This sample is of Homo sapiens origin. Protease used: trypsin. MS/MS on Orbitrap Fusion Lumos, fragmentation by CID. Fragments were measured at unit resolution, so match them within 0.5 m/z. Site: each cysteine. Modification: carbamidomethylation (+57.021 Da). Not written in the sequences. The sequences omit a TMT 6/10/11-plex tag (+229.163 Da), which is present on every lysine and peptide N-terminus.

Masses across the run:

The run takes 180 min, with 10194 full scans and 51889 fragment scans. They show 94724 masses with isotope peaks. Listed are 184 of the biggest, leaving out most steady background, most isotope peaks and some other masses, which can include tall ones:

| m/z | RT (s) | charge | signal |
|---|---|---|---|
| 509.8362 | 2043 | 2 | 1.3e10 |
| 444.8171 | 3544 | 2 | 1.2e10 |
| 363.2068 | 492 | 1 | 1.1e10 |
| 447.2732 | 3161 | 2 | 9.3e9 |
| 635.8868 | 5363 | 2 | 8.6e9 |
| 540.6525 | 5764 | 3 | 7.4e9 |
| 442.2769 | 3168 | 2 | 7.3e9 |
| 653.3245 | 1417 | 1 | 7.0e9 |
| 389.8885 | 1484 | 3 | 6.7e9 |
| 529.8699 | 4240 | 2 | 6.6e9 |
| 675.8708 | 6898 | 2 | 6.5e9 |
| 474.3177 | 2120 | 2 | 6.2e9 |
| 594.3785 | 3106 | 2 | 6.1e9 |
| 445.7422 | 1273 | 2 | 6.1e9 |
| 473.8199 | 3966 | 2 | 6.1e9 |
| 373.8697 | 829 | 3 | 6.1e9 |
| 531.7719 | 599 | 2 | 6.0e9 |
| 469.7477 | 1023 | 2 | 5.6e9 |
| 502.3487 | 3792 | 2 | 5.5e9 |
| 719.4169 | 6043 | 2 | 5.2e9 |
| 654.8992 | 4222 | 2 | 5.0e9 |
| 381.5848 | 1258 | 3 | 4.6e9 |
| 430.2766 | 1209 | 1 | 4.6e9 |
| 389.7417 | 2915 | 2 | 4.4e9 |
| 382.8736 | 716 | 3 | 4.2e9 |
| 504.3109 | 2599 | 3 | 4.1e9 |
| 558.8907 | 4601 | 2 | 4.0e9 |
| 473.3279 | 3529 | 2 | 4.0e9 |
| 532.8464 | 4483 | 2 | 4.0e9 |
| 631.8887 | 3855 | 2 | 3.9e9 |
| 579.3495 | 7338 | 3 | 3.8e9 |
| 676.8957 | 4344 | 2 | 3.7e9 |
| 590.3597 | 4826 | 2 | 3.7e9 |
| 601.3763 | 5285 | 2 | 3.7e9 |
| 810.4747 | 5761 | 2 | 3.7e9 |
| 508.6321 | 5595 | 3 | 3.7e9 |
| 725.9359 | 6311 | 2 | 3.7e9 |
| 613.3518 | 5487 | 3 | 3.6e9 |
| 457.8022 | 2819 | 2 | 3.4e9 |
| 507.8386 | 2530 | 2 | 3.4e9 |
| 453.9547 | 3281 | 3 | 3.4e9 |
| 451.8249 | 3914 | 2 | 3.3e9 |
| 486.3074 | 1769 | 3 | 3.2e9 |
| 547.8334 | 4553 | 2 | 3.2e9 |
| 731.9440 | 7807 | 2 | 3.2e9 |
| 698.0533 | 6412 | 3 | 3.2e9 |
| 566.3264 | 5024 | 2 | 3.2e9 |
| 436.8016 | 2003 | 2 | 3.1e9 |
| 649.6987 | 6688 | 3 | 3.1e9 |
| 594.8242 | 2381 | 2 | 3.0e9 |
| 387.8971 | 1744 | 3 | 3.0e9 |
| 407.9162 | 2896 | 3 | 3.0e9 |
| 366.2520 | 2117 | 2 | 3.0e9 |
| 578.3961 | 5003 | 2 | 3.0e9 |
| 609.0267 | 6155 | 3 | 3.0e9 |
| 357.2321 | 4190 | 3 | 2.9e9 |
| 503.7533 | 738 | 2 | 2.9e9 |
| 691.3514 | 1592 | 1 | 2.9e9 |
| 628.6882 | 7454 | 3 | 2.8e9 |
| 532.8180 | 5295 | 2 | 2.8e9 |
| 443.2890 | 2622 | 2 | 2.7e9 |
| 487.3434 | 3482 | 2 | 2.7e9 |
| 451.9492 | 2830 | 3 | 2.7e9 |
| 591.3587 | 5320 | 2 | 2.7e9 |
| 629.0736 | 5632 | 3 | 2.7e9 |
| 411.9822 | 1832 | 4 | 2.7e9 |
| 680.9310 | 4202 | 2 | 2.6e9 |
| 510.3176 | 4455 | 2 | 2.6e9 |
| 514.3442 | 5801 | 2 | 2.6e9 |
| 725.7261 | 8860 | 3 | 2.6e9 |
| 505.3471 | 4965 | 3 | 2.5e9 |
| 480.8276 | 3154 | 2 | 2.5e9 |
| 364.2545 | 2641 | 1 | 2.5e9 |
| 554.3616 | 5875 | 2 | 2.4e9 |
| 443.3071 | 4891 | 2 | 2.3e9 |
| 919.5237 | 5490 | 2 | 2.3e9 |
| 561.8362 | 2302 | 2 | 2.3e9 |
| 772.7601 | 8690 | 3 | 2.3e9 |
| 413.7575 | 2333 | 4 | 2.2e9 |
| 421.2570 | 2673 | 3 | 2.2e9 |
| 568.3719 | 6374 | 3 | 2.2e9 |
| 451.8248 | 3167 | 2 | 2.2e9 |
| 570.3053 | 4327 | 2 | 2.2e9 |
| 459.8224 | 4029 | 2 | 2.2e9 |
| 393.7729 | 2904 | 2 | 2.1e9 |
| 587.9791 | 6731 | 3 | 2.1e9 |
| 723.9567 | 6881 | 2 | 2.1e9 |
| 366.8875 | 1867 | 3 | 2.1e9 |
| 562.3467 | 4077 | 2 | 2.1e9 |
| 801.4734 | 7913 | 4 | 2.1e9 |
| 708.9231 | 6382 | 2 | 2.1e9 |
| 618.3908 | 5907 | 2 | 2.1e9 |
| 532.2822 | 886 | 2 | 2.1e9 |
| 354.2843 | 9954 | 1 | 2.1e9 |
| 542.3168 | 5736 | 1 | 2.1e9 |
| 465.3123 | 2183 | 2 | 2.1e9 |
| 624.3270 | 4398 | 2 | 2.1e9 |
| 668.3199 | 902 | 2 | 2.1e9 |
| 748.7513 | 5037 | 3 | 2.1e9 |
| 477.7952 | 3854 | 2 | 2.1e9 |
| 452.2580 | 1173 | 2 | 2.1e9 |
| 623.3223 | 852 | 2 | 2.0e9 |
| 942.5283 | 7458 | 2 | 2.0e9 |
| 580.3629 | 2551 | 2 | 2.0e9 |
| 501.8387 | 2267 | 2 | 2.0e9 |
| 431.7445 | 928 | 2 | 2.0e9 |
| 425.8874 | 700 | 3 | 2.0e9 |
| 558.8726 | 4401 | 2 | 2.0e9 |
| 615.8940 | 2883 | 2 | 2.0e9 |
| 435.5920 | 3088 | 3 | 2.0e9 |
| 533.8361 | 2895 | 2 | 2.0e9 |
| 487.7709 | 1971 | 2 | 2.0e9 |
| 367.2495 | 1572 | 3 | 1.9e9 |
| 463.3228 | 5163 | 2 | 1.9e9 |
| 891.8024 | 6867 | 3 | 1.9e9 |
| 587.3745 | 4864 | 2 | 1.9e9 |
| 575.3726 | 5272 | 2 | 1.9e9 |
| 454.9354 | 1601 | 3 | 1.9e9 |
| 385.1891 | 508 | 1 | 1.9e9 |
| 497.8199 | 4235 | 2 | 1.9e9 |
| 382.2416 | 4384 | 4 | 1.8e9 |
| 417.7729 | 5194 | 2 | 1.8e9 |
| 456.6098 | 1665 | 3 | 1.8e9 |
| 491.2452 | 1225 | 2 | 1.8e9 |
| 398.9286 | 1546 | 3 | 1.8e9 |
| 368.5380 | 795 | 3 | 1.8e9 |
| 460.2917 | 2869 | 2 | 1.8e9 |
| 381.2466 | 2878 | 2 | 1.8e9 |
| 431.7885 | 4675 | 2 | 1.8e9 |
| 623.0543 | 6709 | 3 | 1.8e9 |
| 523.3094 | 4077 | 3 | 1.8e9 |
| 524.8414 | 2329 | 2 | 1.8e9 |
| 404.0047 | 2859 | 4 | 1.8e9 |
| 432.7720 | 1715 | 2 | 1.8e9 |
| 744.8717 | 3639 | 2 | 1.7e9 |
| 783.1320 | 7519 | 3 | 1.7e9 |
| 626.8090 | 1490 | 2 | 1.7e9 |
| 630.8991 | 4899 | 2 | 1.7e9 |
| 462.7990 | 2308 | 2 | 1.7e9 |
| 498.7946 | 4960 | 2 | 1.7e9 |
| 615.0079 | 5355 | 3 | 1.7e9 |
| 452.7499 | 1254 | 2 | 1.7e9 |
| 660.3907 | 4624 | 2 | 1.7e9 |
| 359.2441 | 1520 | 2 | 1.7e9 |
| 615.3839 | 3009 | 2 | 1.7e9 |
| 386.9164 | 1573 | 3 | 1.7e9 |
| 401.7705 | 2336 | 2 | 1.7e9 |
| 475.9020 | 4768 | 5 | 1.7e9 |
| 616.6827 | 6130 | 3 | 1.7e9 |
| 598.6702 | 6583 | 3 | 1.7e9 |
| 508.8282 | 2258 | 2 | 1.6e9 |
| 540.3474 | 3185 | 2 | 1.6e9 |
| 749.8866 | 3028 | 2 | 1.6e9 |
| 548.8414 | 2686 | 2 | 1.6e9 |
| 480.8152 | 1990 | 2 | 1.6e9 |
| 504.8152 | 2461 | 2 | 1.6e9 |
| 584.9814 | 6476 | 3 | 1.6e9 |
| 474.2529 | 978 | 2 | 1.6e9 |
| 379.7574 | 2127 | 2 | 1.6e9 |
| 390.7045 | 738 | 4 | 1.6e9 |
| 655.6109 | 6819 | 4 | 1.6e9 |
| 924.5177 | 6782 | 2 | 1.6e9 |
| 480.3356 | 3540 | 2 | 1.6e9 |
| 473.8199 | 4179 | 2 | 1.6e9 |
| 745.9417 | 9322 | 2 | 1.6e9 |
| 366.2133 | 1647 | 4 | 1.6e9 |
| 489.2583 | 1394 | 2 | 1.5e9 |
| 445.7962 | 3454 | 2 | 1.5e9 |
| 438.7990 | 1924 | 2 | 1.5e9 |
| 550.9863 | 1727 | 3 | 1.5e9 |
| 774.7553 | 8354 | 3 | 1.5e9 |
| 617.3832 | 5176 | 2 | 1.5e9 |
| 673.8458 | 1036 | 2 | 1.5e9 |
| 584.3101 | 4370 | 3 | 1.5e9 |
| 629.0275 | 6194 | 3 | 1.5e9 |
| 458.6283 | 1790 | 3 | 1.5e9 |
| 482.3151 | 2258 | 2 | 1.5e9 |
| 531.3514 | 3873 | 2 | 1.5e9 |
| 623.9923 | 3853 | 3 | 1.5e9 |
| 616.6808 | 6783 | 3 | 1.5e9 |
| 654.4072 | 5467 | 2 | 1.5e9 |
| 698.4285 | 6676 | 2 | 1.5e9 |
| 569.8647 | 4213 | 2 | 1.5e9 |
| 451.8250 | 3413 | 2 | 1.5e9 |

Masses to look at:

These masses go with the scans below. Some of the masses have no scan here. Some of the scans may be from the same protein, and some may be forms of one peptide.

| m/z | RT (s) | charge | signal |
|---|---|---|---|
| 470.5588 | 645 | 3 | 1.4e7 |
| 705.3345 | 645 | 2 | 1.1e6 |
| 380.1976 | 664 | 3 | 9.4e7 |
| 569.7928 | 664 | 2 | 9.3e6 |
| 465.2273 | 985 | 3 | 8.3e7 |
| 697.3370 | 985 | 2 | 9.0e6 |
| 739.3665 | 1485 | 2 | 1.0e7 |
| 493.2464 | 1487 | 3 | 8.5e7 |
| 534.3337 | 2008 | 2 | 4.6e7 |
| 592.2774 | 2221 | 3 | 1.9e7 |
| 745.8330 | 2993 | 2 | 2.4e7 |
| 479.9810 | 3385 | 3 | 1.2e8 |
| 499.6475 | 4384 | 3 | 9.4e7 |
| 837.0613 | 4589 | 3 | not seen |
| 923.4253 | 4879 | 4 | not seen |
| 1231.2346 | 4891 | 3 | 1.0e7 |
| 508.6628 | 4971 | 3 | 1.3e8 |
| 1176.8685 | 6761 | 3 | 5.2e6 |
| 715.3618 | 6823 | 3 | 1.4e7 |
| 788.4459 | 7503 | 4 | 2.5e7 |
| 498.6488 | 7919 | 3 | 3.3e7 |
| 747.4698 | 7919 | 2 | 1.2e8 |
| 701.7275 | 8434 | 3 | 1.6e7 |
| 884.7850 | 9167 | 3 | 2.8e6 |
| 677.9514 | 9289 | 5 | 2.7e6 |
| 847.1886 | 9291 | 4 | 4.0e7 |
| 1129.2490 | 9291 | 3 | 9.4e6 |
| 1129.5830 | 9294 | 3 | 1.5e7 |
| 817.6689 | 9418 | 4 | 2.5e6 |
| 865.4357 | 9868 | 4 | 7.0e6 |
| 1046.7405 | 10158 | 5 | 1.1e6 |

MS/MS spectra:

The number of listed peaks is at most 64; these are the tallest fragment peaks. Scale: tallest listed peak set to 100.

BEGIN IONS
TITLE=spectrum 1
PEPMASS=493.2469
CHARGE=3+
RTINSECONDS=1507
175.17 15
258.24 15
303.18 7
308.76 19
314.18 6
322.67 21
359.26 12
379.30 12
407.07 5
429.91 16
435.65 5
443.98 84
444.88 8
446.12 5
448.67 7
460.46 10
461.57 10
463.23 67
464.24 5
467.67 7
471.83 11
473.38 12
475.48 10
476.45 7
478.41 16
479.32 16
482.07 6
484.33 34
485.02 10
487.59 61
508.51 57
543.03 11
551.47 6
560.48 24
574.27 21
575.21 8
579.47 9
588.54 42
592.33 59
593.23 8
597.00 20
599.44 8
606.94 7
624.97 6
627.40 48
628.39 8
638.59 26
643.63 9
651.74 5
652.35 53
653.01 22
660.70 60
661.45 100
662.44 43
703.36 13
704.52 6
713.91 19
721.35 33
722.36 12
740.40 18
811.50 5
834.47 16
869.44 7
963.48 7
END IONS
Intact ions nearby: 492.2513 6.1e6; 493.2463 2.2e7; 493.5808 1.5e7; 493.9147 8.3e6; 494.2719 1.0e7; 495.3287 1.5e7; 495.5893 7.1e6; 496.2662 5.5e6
Peak labels: 175.17 y1; 258.24 b2++; 303.18 y2; 322.67 b3++; 359.26 b1; 379.30 b4++; 443.98 b5++; 463.23 y3; 464.24 y3 isotope; 473.38 y7-H2O++; 487.59 precursor-H2O+++; 508.51 b6++; 551.47 y8-H2O++; 560.48 y8++; 579.47 b7-H2O++; 588.54 b7++; 592.33 y4; 593.23 y4 isotope; 627.40 b3-NH3; 628.39 b3-NH3 isotope; 652.35 b8++; 721.35 y5; 722.36 y5 isotope; 834.47 y6; 963.48 y7
Leading candidate: ERELEECQR (secure, 99%)
Protein: E3 ubiquitin-protein ligase CHIP (STUB1, Q9UNE7)

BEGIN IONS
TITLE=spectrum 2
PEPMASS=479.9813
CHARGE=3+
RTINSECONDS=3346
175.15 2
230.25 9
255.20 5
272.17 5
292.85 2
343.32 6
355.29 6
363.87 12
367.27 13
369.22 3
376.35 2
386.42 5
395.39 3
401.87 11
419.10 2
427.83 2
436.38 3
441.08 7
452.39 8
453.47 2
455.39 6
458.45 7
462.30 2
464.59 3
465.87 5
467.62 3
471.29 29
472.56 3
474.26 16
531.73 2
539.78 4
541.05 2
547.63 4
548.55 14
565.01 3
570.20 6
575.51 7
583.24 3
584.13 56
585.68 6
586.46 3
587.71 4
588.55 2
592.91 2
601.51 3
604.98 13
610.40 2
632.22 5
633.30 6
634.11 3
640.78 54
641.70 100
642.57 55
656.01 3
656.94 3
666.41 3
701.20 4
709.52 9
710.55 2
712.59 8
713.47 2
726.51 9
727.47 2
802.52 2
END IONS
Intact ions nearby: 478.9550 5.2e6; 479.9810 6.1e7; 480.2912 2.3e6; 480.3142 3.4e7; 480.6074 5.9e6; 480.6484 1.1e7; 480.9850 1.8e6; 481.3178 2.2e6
Peak labels: 175.15 y1; 255.20 y2-NH3; 272.17 y2; 343.32 b1; 363.87 y4++; 427.83 y5++; 471.29 b2; 474.26 precursor-H2O+++; 548.55 y7++; 584.13 b6++; 709.52 y4-NH3; 710.55 y4-NH3 isotope; 712.59 b4; 713.47 b4 isotope; 726.51 y4; 727.47 y4 isotope
Leading candidate: LQLQPKPR (secure, 99%)
Protein: Hydroxysteroid dehydrogenase-like protein 2 (HSDL2, Q6YN16)

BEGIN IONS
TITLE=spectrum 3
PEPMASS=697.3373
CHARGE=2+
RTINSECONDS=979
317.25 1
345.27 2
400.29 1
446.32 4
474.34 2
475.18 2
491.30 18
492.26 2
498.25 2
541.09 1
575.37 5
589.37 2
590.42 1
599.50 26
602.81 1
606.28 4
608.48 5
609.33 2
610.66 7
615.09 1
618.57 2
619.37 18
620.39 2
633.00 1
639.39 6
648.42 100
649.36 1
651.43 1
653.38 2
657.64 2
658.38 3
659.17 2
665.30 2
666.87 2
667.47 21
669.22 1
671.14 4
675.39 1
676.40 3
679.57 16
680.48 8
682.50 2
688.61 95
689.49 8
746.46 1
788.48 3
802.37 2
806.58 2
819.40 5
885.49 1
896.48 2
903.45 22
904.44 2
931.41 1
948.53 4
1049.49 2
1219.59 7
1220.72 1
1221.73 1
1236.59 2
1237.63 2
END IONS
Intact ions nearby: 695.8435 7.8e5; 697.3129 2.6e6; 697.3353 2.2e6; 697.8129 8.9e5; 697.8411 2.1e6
Peak labels: 446.32 b2; 474.34 y4-NH3; 491.30 y4; 492.26 y4 isotope; 575.37 b3; 606.28 y5; 688.61 precursor-H2O++; 788.48 b5; 802.37 y7-NH3; 819.40 y7; 903.45 b6; 904.44 b6 isotope; 948.53 y8; 1219.59 b9; 1220.72 b9 isotope
Leading candidate: SEEGRDMANR (secure, 99%)
Protein: Rho-related GTP-binding protein RhoC (RHOC, P08134)

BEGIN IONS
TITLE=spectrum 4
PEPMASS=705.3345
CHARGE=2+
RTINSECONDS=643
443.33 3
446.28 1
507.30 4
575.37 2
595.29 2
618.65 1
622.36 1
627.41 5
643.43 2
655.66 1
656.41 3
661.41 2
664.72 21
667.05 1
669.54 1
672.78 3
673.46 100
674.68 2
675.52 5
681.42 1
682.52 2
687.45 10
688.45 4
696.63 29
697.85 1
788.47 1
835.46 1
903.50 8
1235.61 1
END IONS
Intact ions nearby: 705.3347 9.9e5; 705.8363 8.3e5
Compared with scan 3, the neutral mass is about 15.99 Da heavier. The peaks in common include that scan's b2, b3, b5 and b6. Shifted by that mass: that scan's b9 to 1235.61, y4 to 507.30.
Peak labels: 443.33 b6-H2O++; 446.28 b2; 507.30 y4; 575.37 b3; 696.63 precursor-H2O++; 788.47 b5; 903.50 b6; 1235.61 b9
Leading candidate: SEEGRDM(ox)ANR (secure, 99%)
Protein: Rho-related GTP-binding protein RhoC (RHOC, P08134)

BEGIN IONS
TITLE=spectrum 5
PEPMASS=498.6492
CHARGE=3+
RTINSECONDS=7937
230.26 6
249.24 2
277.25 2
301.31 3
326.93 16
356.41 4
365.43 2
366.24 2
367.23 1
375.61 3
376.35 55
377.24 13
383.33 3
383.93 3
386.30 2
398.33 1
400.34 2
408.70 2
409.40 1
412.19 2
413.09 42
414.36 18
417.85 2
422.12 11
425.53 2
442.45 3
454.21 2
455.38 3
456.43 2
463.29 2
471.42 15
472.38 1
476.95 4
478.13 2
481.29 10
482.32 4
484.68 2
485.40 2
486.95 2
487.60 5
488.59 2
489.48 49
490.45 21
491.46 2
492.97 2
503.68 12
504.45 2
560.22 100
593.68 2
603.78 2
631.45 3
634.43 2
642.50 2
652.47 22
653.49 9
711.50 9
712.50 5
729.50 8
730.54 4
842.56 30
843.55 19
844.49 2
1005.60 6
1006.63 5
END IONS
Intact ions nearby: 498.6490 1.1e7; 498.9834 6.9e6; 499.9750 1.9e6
Peak labels: 301.31 b1; 326.93 y3++; 356.41 b5-H2O++; 365.43 b5++; 376.35 y1; 377.24 y1 isotope; 383.33 y4++; 386.30 a2; 413.09 b6-H2O++; 414.36 b2; 417.85 y5-H2O++; 422.12 b6++; 471.42 y2-H2O; 472.38 y2-H2O isotope; 489.48 y2; 490.45 y2 isotope; 503.68 b7++; 560.22 b8++; 634.43 y3-H2O; 642.50 b4; 652.47 y3; 653.49 y3 isotope; 711.50 b5-H2O; 712.50 b5-H2O isotope; 729.50 b5; 730.54 b5 isotope; 842.56 b6; 843.55 b6 isotope; 1005.60 b7
Leading candidate: ALDLSLYLK (secure, 99%)
Protein: Endoplasmic reticulum aminopeptidase 1 (ERAP1, Q9NZ08)

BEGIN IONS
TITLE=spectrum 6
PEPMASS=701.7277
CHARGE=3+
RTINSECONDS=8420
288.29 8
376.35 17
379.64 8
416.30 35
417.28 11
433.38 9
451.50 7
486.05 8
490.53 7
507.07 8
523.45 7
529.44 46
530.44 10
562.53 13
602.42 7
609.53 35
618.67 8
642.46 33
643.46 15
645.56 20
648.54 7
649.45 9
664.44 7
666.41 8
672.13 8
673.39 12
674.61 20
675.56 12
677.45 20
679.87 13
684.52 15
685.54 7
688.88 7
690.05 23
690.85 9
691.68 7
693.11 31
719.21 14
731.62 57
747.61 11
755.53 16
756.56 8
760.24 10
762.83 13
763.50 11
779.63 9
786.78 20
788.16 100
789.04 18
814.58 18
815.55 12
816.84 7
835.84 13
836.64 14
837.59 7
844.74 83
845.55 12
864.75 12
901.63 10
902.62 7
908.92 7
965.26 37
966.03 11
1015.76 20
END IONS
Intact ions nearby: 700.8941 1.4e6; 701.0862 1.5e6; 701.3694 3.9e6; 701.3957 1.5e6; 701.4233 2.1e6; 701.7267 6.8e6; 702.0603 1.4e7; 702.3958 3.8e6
Peak labels: 288.29 y2; 416.30 y3; 417.28 y3 isotope; 529.44 y4; 530.44 y4 isotope; 609.53 b9++; 642.46 y5; 643.46 y5 isotope; 645.56 y11++; 693.11 y12-H2O++; 731.62 b11++; 755.53 y6; 756.56 y6 isotope; 788.16 b12++; 814.58 b5; 815.55 b5 isotope; 844.74 b13++; 901.63 b6; 902.62 b6 isotope; 965.26 b15++
Leading candidate: TLQELSSNDMLLLQLR (probable, 90%)
Protein: ARL14 effector protein (ARL14EP, Q8N8R7)

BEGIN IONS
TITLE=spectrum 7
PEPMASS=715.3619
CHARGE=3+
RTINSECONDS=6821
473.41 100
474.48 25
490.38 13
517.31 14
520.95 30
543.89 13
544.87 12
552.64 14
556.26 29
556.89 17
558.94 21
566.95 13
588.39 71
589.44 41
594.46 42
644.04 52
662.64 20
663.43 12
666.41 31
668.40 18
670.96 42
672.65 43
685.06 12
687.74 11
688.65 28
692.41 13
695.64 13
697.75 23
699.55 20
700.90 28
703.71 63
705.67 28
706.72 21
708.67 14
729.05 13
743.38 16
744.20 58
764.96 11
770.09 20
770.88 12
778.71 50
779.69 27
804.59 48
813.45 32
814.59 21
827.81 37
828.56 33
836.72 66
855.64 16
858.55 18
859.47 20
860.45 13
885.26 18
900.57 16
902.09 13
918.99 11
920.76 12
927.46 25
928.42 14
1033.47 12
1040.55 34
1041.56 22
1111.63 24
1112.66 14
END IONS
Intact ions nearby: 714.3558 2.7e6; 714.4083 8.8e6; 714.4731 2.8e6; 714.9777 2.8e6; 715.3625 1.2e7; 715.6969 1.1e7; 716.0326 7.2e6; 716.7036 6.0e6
Peak labels: 473.41 y2; 474.48 y2 isotope; 517.31 y7++; 520.95 b7++; 556.26 b8++; 588.39 y3; 666.41 b3 or y11++; 670.96 b10++; 770.09 b12-H2O++; 778.71 b12++; 804.59 y5; 813.45 b4; 814.59 b4 isotope; 836.72 b13++; 927.46 b6; 928.42 b6 isotope; 1033.47 y7; 1040.55 b7; 1041.56 b7 isotope; 1111.63 b8; 1112.66 b8 isotope
Leading candidate: CYLFGGLANDSEDPK (secure, 99%)
Protein: Host cell factor 1 (HCFC1, P51610)

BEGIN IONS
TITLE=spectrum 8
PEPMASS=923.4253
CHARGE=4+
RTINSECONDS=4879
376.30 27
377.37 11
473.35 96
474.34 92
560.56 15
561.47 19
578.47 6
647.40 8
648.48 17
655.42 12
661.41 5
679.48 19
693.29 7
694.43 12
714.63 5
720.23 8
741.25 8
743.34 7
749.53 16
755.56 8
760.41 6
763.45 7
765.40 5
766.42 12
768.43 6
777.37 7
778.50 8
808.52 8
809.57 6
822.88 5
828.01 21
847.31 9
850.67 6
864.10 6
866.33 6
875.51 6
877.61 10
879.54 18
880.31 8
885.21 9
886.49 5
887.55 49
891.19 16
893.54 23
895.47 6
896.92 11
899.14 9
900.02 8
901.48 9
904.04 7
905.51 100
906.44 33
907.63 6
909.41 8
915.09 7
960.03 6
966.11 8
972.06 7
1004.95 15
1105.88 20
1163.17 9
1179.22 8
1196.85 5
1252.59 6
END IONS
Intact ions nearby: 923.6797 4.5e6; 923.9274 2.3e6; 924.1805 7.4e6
Peak labels: 376.30 y1; 561.47 y3-NH3; 578.47 y3; 648.48 b4; 661.41 y4-H2O; 679.48 y4; 763.45 b5; 778.50 y5; 877.61 b6 or y15++; 905.51 b15++; 1252.59 b9
Leading candidate: TTSEDNEVFGEADANQNNGTSSQDTAVTDSK (probable, 90%)
Protein: Myelin basic protein (MBP, P02686)

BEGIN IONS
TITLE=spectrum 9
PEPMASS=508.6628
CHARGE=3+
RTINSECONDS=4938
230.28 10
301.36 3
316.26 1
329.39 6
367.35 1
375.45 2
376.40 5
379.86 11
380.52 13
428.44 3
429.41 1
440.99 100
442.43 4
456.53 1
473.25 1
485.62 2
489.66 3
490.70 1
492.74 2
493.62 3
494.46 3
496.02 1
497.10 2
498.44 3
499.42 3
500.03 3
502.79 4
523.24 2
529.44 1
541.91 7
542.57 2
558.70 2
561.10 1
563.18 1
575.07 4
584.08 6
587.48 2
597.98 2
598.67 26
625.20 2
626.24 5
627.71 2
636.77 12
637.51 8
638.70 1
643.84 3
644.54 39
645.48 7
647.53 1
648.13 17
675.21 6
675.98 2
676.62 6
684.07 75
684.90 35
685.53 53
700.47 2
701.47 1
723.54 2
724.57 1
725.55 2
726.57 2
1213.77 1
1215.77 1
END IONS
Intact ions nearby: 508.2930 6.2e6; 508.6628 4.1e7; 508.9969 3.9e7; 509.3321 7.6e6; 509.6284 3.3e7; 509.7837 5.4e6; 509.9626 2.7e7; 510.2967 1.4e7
Peak labels: 301.36 a1; 329.39 b1; 376.40 y1; 440.99 y3++; 442.43 b2; 489.66 y4-H2O++; 498.44 y4++; 502.79 precursor-H2O+++; 541.91 y5++; 575.07 b6++; 598.67 y6++; 644.54 b4; 645.48 b4 isotope
Leading candidate: VISDFKK (secure, 99%)
Protein: ATP-dependent RNA helicase DDX42 (DDX42, Q86XP3)

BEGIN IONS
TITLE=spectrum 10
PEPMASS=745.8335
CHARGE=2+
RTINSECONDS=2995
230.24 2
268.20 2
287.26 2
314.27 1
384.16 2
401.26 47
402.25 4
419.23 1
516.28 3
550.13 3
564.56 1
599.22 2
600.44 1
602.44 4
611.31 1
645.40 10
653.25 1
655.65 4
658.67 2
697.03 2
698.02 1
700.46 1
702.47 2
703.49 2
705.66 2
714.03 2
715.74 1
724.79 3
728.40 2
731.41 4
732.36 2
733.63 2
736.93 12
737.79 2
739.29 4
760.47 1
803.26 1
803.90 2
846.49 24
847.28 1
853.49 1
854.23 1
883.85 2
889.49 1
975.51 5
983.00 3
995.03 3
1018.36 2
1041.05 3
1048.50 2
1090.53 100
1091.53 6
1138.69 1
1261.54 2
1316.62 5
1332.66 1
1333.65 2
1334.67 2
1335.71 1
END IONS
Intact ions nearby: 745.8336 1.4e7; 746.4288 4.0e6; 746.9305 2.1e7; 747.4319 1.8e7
Peak labels: 401.26 y3; 402.25 y3 isotope; 516.28 y4; 602.44 b3; 645.40 y5; 703.49 a4; 731.41 b4; 732.36 b4 isotope; 736.93 precursor-H2O++; 846.49 b5; 975.51 b6; 1090.53 b7; 1091.53 b7 isotope; 1316.62 b9
Leading candidate: GWEEDEDPER (secure, 99%)
Protein: U4/U6.U5 tri-snRNP-associated protein 1 (SART1, O43290)

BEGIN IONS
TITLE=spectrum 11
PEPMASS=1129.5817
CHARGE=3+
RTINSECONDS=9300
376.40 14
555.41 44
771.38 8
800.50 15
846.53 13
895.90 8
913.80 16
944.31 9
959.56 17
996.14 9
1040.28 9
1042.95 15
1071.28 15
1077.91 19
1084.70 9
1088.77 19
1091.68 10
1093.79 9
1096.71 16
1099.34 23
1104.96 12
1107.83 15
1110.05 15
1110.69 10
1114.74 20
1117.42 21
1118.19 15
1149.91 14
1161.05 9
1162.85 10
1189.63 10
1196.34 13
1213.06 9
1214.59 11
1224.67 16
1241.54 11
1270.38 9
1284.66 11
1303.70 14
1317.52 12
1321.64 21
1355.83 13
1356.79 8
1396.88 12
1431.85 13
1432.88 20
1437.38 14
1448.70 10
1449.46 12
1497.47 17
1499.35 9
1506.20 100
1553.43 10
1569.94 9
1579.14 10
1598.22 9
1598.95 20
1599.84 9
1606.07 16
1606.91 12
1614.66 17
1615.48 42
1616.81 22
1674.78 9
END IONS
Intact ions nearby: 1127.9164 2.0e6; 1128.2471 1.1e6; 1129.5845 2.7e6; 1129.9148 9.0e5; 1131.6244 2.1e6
Peak labels: 376.40 y1; 800.50 y9++; 846.53 b5; 959.56 b6; 1042.95 y13++; 1110.69 y5; 1189.63 b8; 1214.59 y16++; 1284.66 b9-H2O; 1321.64 y18++; 1431.85 b10; 1448.70 b20++; 1497.47 b21-H2O++; 1499.35 y21++; 1506.20 b21++; 1674.78 b12
Leading candidate: CVQQTIETIEENIGWMDKN(deam)FDK (uncertain, 55%); CVQQTIETIEEN(deam)IGWMDKNFDK (outside chance, 25%); CVQQTIETIEENIGWMDKNFDK as its M+1 isotope (outside chance, 10%)
Either deamidation, or the instrument picked a heavier isotope.
Protein: Endoplasmic reticulum aminopeptidase 1 (ERAP1, Q9NZ08)

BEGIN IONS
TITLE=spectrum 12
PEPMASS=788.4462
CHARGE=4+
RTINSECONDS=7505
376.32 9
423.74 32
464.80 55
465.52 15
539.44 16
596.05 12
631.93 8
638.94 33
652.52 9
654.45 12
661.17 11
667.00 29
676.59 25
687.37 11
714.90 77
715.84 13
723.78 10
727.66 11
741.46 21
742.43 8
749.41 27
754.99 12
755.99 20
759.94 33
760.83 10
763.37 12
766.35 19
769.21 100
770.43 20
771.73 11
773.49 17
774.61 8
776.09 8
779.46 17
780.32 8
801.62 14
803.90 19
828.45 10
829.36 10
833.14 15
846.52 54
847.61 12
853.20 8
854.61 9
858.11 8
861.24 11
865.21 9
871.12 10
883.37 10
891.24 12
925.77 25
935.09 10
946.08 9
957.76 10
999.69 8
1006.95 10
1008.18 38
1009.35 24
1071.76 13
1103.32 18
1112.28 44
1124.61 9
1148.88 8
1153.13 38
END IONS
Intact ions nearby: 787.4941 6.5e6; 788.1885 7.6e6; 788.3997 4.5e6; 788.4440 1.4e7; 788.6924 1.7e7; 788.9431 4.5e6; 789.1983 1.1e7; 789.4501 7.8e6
Peak labels: 376.32 y1; 423.74 y5++; 464.80 b4++; 638.94 b13+++; 652.52 y3; 667.00 b8++; 714.90 b15+++; 727.66 y10++; 749.41 y4; 769.21 b16+++; 846.52 y5; 847.61 y5 isotope; 853.20 y12++; 957.76 b13++; 1006.95 y15++; 1071.76 b15++; 1112.28 y17++; 1124.61 y7; 1153.13 b16++
Leading candidate: KIIDPLPPIDHSEIDYPPFEK (secure, 99%)
Protein: ATP-dependent RNA helicase DDX42 (DDX42, Q86XP3)

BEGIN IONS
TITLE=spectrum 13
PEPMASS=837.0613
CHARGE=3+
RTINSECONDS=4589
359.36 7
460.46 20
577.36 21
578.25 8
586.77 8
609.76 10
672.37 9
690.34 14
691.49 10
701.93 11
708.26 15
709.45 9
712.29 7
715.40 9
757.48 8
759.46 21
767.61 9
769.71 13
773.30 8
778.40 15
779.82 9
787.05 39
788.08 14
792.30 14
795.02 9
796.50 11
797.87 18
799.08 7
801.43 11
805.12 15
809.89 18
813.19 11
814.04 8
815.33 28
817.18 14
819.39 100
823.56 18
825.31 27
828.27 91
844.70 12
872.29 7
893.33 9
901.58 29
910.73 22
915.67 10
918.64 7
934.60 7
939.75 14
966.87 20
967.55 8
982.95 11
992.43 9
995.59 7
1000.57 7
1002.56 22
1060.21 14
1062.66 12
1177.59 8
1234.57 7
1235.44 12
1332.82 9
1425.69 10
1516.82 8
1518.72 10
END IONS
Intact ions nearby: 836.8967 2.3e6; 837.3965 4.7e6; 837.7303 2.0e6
Peak labels: 359.36 b1; 577.36 y5; 578.25 y5 isotope; 672.37 y6-H2O; 690.34 y6; 715.40 b5; 796.50 b14++; 797.87 y15++; 801.43 y7-H2O; 819.39 y7; 828.27 b6; 901.58 b16-H2O++ or y8-NH3; 910.73 b16++; 915.67 b7; 918.64 y8; 966.87 b17++; 995.59 b18++; 1002.56 b8; 1060.21 b19++; 1062.66 y10; 1177.59 y11; 1332.82 b11; 1516.82 b13-H2O
Leading candidate: ETPGTLSSDTNDSGVELGEESR (secure, 99%)
Protein: Transforming acidic coiled-coil-containing protein 1 (TACC1, O75410)

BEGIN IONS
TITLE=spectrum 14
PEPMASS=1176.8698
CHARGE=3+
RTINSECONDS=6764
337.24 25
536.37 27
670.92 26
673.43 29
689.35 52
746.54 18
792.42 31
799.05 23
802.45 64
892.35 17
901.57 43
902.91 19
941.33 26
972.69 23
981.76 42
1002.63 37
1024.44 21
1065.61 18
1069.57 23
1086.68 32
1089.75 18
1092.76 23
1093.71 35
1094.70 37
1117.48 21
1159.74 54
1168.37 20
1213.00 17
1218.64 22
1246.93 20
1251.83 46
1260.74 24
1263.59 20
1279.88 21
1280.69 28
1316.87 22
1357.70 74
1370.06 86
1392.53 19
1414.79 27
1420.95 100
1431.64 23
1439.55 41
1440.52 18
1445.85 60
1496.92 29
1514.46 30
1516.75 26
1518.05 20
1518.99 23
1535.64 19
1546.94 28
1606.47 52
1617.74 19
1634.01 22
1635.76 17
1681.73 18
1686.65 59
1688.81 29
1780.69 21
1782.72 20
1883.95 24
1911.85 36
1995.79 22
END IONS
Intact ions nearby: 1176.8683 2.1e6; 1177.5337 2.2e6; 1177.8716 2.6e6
Peak labels: 337.24 y3++; 536.37 y2; 673.43 y3; 689.35 b3; 746.54 b4; 802.45 y4; 892.35 b12++; 901.57 y5; 972.69 y6; 981.76 y15++; 1065.61 a7; 1086.68 y7; 1093.71 b7; 1213.00 b18-H2O++; 1218.64 y18++; 1357.70 y9-NH3; 1392.53 y21++; 1420.95 y22++; 1439.55 b9; 1440.52 b9 isotope; 1445.85 y10; 1516.75 y11; 1617.74 y12; 1681.73 b11; 1782.72 b12; 1911.85 b13
Leading candidate: CIWGPSYWCQNTETAAQCNAVEHCK (secure, 99%)
Protein: Prosaposin (PSAP, P07602)

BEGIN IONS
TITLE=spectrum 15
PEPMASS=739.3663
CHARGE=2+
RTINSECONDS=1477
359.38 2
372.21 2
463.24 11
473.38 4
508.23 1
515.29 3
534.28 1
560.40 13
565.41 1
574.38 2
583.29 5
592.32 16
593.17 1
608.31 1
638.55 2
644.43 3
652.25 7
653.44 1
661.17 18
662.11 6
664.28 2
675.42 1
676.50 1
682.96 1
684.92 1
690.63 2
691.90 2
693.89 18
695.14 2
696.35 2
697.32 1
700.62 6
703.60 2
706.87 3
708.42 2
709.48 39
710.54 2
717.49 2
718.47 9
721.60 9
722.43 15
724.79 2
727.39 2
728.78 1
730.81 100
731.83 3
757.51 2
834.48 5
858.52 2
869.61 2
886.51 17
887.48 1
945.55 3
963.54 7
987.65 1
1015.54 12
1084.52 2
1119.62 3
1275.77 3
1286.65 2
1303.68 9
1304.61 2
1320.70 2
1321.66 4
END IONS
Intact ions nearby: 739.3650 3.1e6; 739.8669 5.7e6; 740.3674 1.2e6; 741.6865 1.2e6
Same neutral mass as scan 1, in a different charge state. The peaks in common include that scan's y3, y4, y6, y7 and y8++.
Peak labels: 463.24 y3; 473.38 y7-H2O++; 515.29 b2; 560.40 y8++; 592.32 y4; 593.17 y4 isotope; 644.43 b3; 730.81 precursor-H2O++; 757.51 b4; 834.48 y6; 886.51 b5; 887.48 b5 isotope; 945.55 y7-H2O; 963.54 y7; 1015.54 b6; 1119.62 y8; 1275.77 a8; 1303.68 b8; 1304.61 b8 isotope
Leading candidate: ERELEECQR (secure, 99%)
Protein: E3 ubiquitin-protein ligase CHIP (STUB1, Q9UNE7)

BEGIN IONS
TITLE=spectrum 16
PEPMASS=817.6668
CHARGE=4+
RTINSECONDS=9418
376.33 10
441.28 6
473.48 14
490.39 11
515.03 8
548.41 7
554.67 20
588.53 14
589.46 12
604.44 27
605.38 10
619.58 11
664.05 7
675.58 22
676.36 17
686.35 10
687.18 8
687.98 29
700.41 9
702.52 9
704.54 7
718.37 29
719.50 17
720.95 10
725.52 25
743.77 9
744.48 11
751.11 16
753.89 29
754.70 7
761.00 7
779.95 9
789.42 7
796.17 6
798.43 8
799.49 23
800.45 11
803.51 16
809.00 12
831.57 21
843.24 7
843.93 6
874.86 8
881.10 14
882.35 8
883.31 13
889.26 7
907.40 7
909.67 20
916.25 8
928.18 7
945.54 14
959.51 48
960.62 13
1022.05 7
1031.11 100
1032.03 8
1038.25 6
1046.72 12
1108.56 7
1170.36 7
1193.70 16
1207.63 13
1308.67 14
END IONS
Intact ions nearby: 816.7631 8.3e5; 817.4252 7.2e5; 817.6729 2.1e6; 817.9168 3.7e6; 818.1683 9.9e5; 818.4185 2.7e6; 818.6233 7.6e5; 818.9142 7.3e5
Peak labels: 376.33 y1; 473.48 b2 or b6++; 548.41 y3; 700.41 b4-NH3; 744.48 y11++; 809.00 y12++; 945.54 b6; 1022.05 y16-H2O++; 1031.11 y16++; 1108.56 b7; 1193.70 y9-NH3; 1207.63 b8
Leading candidate: DQFPEVYVPTVFENYIADIEVDGK + a sodium ion in place of a proton (+21.982 Da) (site open) (probable, 90%)
Protein: Rho-related GTP-binding protein RhoC (RHOC, P08134)

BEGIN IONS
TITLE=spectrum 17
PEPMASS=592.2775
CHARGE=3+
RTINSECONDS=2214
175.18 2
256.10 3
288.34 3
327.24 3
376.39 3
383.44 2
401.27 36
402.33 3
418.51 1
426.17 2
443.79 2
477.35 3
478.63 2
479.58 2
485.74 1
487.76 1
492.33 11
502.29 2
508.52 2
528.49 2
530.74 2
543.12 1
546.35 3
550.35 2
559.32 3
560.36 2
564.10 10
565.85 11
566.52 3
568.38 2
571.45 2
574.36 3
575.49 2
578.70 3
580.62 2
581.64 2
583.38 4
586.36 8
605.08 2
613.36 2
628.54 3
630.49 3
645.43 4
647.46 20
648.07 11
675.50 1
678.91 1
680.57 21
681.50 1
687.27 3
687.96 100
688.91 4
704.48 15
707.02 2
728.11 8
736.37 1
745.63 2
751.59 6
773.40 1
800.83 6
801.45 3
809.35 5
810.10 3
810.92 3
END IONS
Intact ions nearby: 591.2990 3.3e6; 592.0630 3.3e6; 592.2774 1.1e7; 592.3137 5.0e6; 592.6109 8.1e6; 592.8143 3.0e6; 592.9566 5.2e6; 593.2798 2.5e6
Peak labels: 401.27 y3; 402.33 y3 isotope; 565.85 b7++; 571.45 b3; 630.49 b8++; 645.43 y5; 687.96 b9++; 800.83 b11++
Leading candidate: QRGWEEDEDPER (secure, 98%)
Protein: U4/U6.U5 tri-snRNP-associated protein 1 (SART1, O43290)

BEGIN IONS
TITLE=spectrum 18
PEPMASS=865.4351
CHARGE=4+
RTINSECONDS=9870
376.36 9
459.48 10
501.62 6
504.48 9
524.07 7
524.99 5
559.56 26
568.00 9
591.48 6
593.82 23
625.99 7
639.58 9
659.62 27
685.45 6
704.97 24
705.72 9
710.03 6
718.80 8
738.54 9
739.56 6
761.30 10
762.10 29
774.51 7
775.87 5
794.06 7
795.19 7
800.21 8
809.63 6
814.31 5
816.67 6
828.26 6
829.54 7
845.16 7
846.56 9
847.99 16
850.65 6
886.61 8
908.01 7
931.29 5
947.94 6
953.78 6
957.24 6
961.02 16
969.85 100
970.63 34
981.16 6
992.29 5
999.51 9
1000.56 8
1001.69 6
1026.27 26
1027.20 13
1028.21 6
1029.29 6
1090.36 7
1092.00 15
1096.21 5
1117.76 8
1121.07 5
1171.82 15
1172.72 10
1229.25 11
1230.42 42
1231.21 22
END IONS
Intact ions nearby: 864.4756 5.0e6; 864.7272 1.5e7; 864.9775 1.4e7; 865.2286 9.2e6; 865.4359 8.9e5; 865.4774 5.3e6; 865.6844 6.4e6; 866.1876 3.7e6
Peak labels: 376.36 y1; 459.48 b7++; 504.48 y2; 559.56 b9++; 591.48 y3; 639.58 b10++; 738.54 y4; 809.63 y5; 828.26 y13++; 846.56 b6; 953.78 b15++; 969.85 y15++; 1026.27 y16++; 1092.00 y17++; 1117.76 b18++ or b9; 1171.82 y18++
Leading candidate: EAMTAIAEACMLPWTAEQVVSMAFSQK (probable, 90%)
Protein: Cytoskeleton-associated protein 5 (CKAP5, Q14008)

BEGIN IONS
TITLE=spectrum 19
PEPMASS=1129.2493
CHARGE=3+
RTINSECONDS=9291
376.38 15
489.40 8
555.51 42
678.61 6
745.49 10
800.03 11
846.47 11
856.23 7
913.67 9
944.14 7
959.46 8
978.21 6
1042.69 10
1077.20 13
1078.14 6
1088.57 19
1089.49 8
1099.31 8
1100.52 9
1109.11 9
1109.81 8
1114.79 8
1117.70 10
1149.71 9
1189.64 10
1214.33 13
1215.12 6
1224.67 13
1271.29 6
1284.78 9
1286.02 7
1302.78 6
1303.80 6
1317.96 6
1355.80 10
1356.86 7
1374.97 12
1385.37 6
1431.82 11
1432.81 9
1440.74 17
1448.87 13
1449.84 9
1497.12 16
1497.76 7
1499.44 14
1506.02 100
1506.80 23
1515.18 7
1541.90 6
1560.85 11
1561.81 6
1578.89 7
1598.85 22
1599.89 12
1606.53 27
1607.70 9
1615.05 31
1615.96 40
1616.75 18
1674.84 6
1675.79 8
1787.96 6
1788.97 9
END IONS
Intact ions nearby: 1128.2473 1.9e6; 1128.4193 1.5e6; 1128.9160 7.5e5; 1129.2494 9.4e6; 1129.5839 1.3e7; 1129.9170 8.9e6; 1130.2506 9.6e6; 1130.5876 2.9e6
Peak labels: 376.38 y1; 489.40 b2; 555.51 y5++; 678.61 y7++; 745.49 b4; 800.03 y9++; 846.47 b5; 913.67 y11++; 959.46 b6; 978.21 y12++; 1042.69 y13++; 1088.57 b7; 1089.49 b7 isotope; 1099.31 y14++; 1109.81 y5; 1149.71 y15++; 1189.64 b8; 1214.33 y16++; 1224.67 y6; 1284.78 b9-H2O; 1302.78 b9; 1303.80 b9 isotope; 1317.96 b18++; 1355.80 y7; 1356.86 y7 isotope; 1374.97 b19++; 1385.37 y19++; 1431.82 b10; 1432.81 b10 isotope; 1506.02 b21++; 1541.90 y8; 1560.85 b11; 1561.81 b11 isotope; 1598.85 y9; 1599.89 y9 isotope; 1674.84 b12; 1787.96 b13
Leading candidate: CVQQTIETIEENIGWMDKNFDK (secure, 99%)
Protein: Endoplasmic reticulum aminopeptidase 1 (ERAP1, Q9NZ08)

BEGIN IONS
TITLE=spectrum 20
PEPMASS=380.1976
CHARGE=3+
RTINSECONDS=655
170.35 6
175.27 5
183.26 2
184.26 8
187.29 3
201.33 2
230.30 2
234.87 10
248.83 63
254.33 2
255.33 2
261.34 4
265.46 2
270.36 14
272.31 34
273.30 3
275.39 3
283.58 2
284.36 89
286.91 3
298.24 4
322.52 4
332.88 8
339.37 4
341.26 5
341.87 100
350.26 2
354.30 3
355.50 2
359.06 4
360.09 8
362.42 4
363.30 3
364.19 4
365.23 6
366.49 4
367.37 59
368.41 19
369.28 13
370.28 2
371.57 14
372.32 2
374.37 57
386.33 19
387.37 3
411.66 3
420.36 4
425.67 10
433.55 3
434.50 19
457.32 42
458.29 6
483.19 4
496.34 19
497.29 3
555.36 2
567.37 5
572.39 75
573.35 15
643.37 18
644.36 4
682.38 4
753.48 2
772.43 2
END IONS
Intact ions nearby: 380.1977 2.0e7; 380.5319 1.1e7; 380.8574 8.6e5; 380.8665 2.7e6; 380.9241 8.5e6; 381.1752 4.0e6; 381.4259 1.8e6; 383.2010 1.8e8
Peak labels: 175.27 y1; 184.26 b1++; 248.83 b2++; 272.31 y2; 284.36 b3++; 286.91 y5++; 332.88 b4-H2O++; 339.37 a1; 341.87 b4++; 367.37 b1; 368.41 b1 isotope; 374.37 precursor-H2O+++; 386.33 y3; 387.37 y3 isotope; 434.50 b6++; 457.32 y4; 458.29 y4 isotope; 496.34 b2; 497.29 b2 isotope; 567.37 b3; 572.39 y5; 573.35 y5 isotope; 643.37 y6; 644.36 y6 isotope; 682.38 b4; 753.48 b5; 772.43 y7
Leading candidate: HEADANPR (secure, 99%)
Protein: MAGUK p55 subfamily member 7 (MPP7, Q5T2T1)

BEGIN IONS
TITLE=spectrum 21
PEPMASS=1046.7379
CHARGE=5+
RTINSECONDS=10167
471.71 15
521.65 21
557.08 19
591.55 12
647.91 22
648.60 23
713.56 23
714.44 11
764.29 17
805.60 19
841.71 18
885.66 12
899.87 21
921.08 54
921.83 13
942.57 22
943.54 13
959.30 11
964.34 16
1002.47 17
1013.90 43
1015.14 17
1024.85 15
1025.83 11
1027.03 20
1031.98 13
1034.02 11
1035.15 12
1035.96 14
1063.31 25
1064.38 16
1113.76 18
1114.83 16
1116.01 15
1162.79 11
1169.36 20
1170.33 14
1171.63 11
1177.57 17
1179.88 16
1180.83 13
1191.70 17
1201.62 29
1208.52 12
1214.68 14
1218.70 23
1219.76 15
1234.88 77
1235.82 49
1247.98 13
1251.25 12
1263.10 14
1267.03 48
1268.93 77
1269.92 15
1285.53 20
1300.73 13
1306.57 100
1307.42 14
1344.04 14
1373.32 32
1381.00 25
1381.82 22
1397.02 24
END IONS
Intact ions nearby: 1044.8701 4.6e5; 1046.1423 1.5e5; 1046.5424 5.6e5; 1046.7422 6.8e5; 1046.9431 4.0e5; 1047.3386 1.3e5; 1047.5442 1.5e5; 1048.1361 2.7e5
Peak labels: no assignments
Leading candidate: no reliable match

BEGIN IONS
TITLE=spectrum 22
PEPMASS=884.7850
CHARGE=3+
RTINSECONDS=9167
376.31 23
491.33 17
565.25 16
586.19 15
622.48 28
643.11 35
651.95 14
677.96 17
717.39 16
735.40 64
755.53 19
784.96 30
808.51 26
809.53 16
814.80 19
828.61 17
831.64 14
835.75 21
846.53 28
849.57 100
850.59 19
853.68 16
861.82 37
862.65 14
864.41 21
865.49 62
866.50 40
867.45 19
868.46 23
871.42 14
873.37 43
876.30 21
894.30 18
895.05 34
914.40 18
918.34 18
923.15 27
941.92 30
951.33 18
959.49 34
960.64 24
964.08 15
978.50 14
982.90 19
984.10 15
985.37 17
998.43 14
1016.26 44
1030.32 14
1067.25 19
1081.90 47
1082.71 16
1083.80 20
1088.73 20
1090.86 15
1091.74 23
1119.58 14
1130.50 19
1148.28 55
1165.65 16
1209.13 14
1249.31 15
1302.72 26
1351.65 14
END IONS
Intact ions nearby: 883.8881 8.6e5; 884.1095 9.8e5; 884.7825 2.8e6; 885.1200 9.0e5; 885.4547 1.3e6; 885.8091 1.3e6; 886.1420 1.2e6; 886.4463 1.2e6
Against scan 19, the neutral mass is about 733.39 Da lighter. The peaks in common include scan 19's b5, b6, b7, b9 and y1. Moved by the same mass: that scan's y6 to 491.33 (y2 here), y7 to 622.48 (y3 here), y8 to 808.51 (y4 here), y9 to 865.49 (y5 here).
Peak labels: 376.31 y1; 491.33 y2; 622.48 y3; 643.11 b9-H2O++; 651.95 b9++; 717.39 a4; 808.51 y4; 809.53 y4 isotope; 846.53 b5; 865.49 y5; 866.50 y5 isotope; 923.15 b14++; 959.49 b6; 960.64 b6 isotope; 978.50 y6; 1016.26 b15++; 1081.90 b16++; 1088.73 b7; 1302.72 b9
Leading candidate: CVQQTIETIEENIGWMDK (secure, 99%)
Protein: Endoplasmic reticulum aminopeptidase 1 (ERAP1, Q9NZ08)

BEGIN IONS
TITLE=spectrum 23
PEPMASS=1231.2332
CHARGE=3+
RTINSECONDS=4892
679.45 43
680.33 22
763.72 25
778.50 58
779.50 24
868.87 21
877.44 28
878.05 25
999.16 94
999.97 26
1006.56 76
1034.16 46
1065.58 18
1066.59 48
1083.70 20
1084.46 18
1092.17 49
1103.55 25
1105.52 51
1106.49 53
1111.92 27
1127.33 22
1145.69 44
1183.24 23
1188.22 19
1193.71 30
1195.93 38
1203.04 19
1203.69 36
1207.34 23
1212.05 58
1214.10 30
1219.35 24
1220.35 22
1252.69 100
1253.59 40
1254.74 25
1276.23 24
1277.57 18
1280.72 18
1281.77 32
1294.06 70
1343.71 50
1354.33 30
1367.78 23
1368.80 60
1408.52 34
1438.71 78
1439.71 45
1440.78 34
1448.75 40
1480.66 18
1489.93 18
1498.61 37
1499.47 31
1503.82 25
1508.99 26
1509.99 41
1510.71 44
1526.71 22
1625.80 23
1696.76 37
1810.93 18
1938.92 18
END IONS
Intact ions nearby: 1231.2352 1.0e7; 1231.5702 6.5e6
Peak labels: 679.45 y4; 680.33 y4 isotope; 763.72 y13++; 778.50 y5; 779.50 y5 isotope; 877.44 b6 or y15++; 1006.56 b7; 1034.16 y18++; 1065.58 y8; 1083.70 b18++; 1105.52 b8; 1111.92 b19++; 1127.33 y20++; 1193.71 y9; 1252.69 b9; 1253.59 b9 isotope; 1280.72 y10; 1294.06 y23++; 1367.78 y11; 1438.71 b11; 1439.71 b11 isotope
Leading candidate: TTSEDNEVFGEADANQNNGTSSQDTAVTDSK as its M+1 isotope (favoured, 70%); TTSEDNEVFGEADANQNN(deam)GTSSQDTAVTDSK (outside chance, 10%); something unlisted (outside chance, 20%)
Protein: Myelin basic protein (MBP, P02686), if the peptide is right

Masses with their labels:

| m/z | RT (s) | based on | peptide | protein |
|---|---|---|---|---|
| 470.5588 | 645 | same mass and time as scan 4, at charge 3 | SEEGRDM(ox)ANR | RHOC |
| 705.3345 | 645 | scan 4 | SEEGRDM(ox)ANR | RHOC |
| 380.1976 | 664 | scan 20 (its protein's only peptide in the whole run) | HEADANPR | MPP7 (rests on one peptide) |
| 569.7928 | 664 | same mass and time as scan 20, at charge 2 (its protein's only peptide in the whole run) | HEADANPR | MPP7 (rests on one peptide) |
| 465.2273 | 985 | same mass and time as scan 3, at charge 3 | SEEGRDMANR | RHOC |
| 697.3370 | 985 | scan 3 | SEEGRDMANR | RHOC |
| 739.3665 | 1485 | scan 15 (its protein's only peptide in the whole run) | ERELEECQR | STUB1 (rests on one peptide) |
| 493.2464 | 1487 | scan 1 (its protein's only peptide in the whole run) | ERELEECQR | STUB1 (rests on one peptide) |
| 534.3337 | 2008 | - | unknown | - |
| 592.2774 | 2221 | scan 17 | QRGWEEDEDPER | SART1 |
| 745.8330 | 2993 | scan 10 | GWEEDEDPER | SART1 |
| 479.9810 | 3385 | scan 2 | LQLQPKPR | HSDL2 |
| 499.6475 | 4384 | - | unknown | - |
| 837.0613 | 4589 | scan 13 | ETPGTLSSDTNDSGVELGEESR | TACC1 |
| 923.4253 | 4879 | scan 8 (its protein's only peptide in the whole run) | TTSEDNEVFGEADANQNNGTSSQDTAVTDSK | MBP (rests on one peptide) |
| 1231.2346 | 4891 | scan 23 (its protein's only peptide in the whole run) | TTSEDNEVFGEADANQNNGTSSQDTAVTDSK as its M+1 isotope (uncertain) | MBP, if the peptide is right (rests on one peptide) |
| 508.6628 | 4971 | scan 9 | VISDFKK | DDX42 |
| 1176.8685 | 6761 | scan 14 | CIWGPSYWCQNTETAAQCNAVEHCK | PSAP |
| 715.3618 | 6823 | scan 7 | CYLFGGLANDSEDPK | HCFC1 |
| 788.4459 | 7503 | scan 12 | KIIDPLPPIDHSEIDYPPFEK | DDX42 |
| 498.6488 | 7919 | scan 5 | ALDLSLYLK | ERAP1 |
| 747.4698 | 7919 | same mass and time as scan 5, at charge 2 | ALDLSLYLK | ERAP1 |
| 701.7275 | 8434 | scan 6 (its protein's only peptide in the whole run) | TLQELSSNDMLLLQLR | ARL14EP (rests on one peptide) |
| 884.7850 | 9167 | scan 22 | CVQQTIETIEENIGWMDK | ERAP1 |
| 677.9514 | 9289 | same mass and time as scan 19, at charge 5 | CVQQTIETIEENIGWMDKNFDK | ERAP1 |
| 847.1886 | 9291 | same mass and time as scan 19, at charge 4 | CVQQTIETIEENIGWMDKNFDK | ERAP1 |
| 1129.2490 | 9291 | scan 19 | CVQQTIETIEENIGWMDKNFDK | ERAP1 |
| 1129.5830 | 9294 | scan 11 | CVQQTIETIEENIGWMDKN(deam)FDK (uncertain) | ERAP1 |
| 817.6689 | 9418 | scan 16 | DQFPEVYVPTVFENYIADIEVDGK + a sodium ion in place of a proton (+21.982 Da) (site open) | RHOC |
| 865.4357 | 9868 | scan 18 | EAMTAIAEACMLPWTAEQVVSMAFSQK | CKAP5 |
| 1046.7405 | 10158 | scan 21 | unknown | - |

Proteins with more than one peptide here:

- Scans 3, 4 and 16: 2 peptides of Rho-related GTP-binding protein RhoC (RHOC, P08134). These scans cover residues 28-51 and 141-150 of its 193 residues.
- Scans 5, 11, 19 and 22: 3 peptides of Endoplasmic reticulum aminopeptidase 1 (ERAP1, Q9NZ08). These scans cover residues 657-665 and 907-928 of its 941 residues.
- Scans 9 and 12: 2 peptides of ATP-dependent RNA helicase DDX42 (DDX42, Q86XP3). These scans cover residues 195-215 and 540-546 of its 938 residues.
- Scans 10 and 17: 2 peptides of U4/U6.U5 tri-snRNP-associated protein 1 (SART1, O43290). These scans cover residues 536-547 of its 800 residues.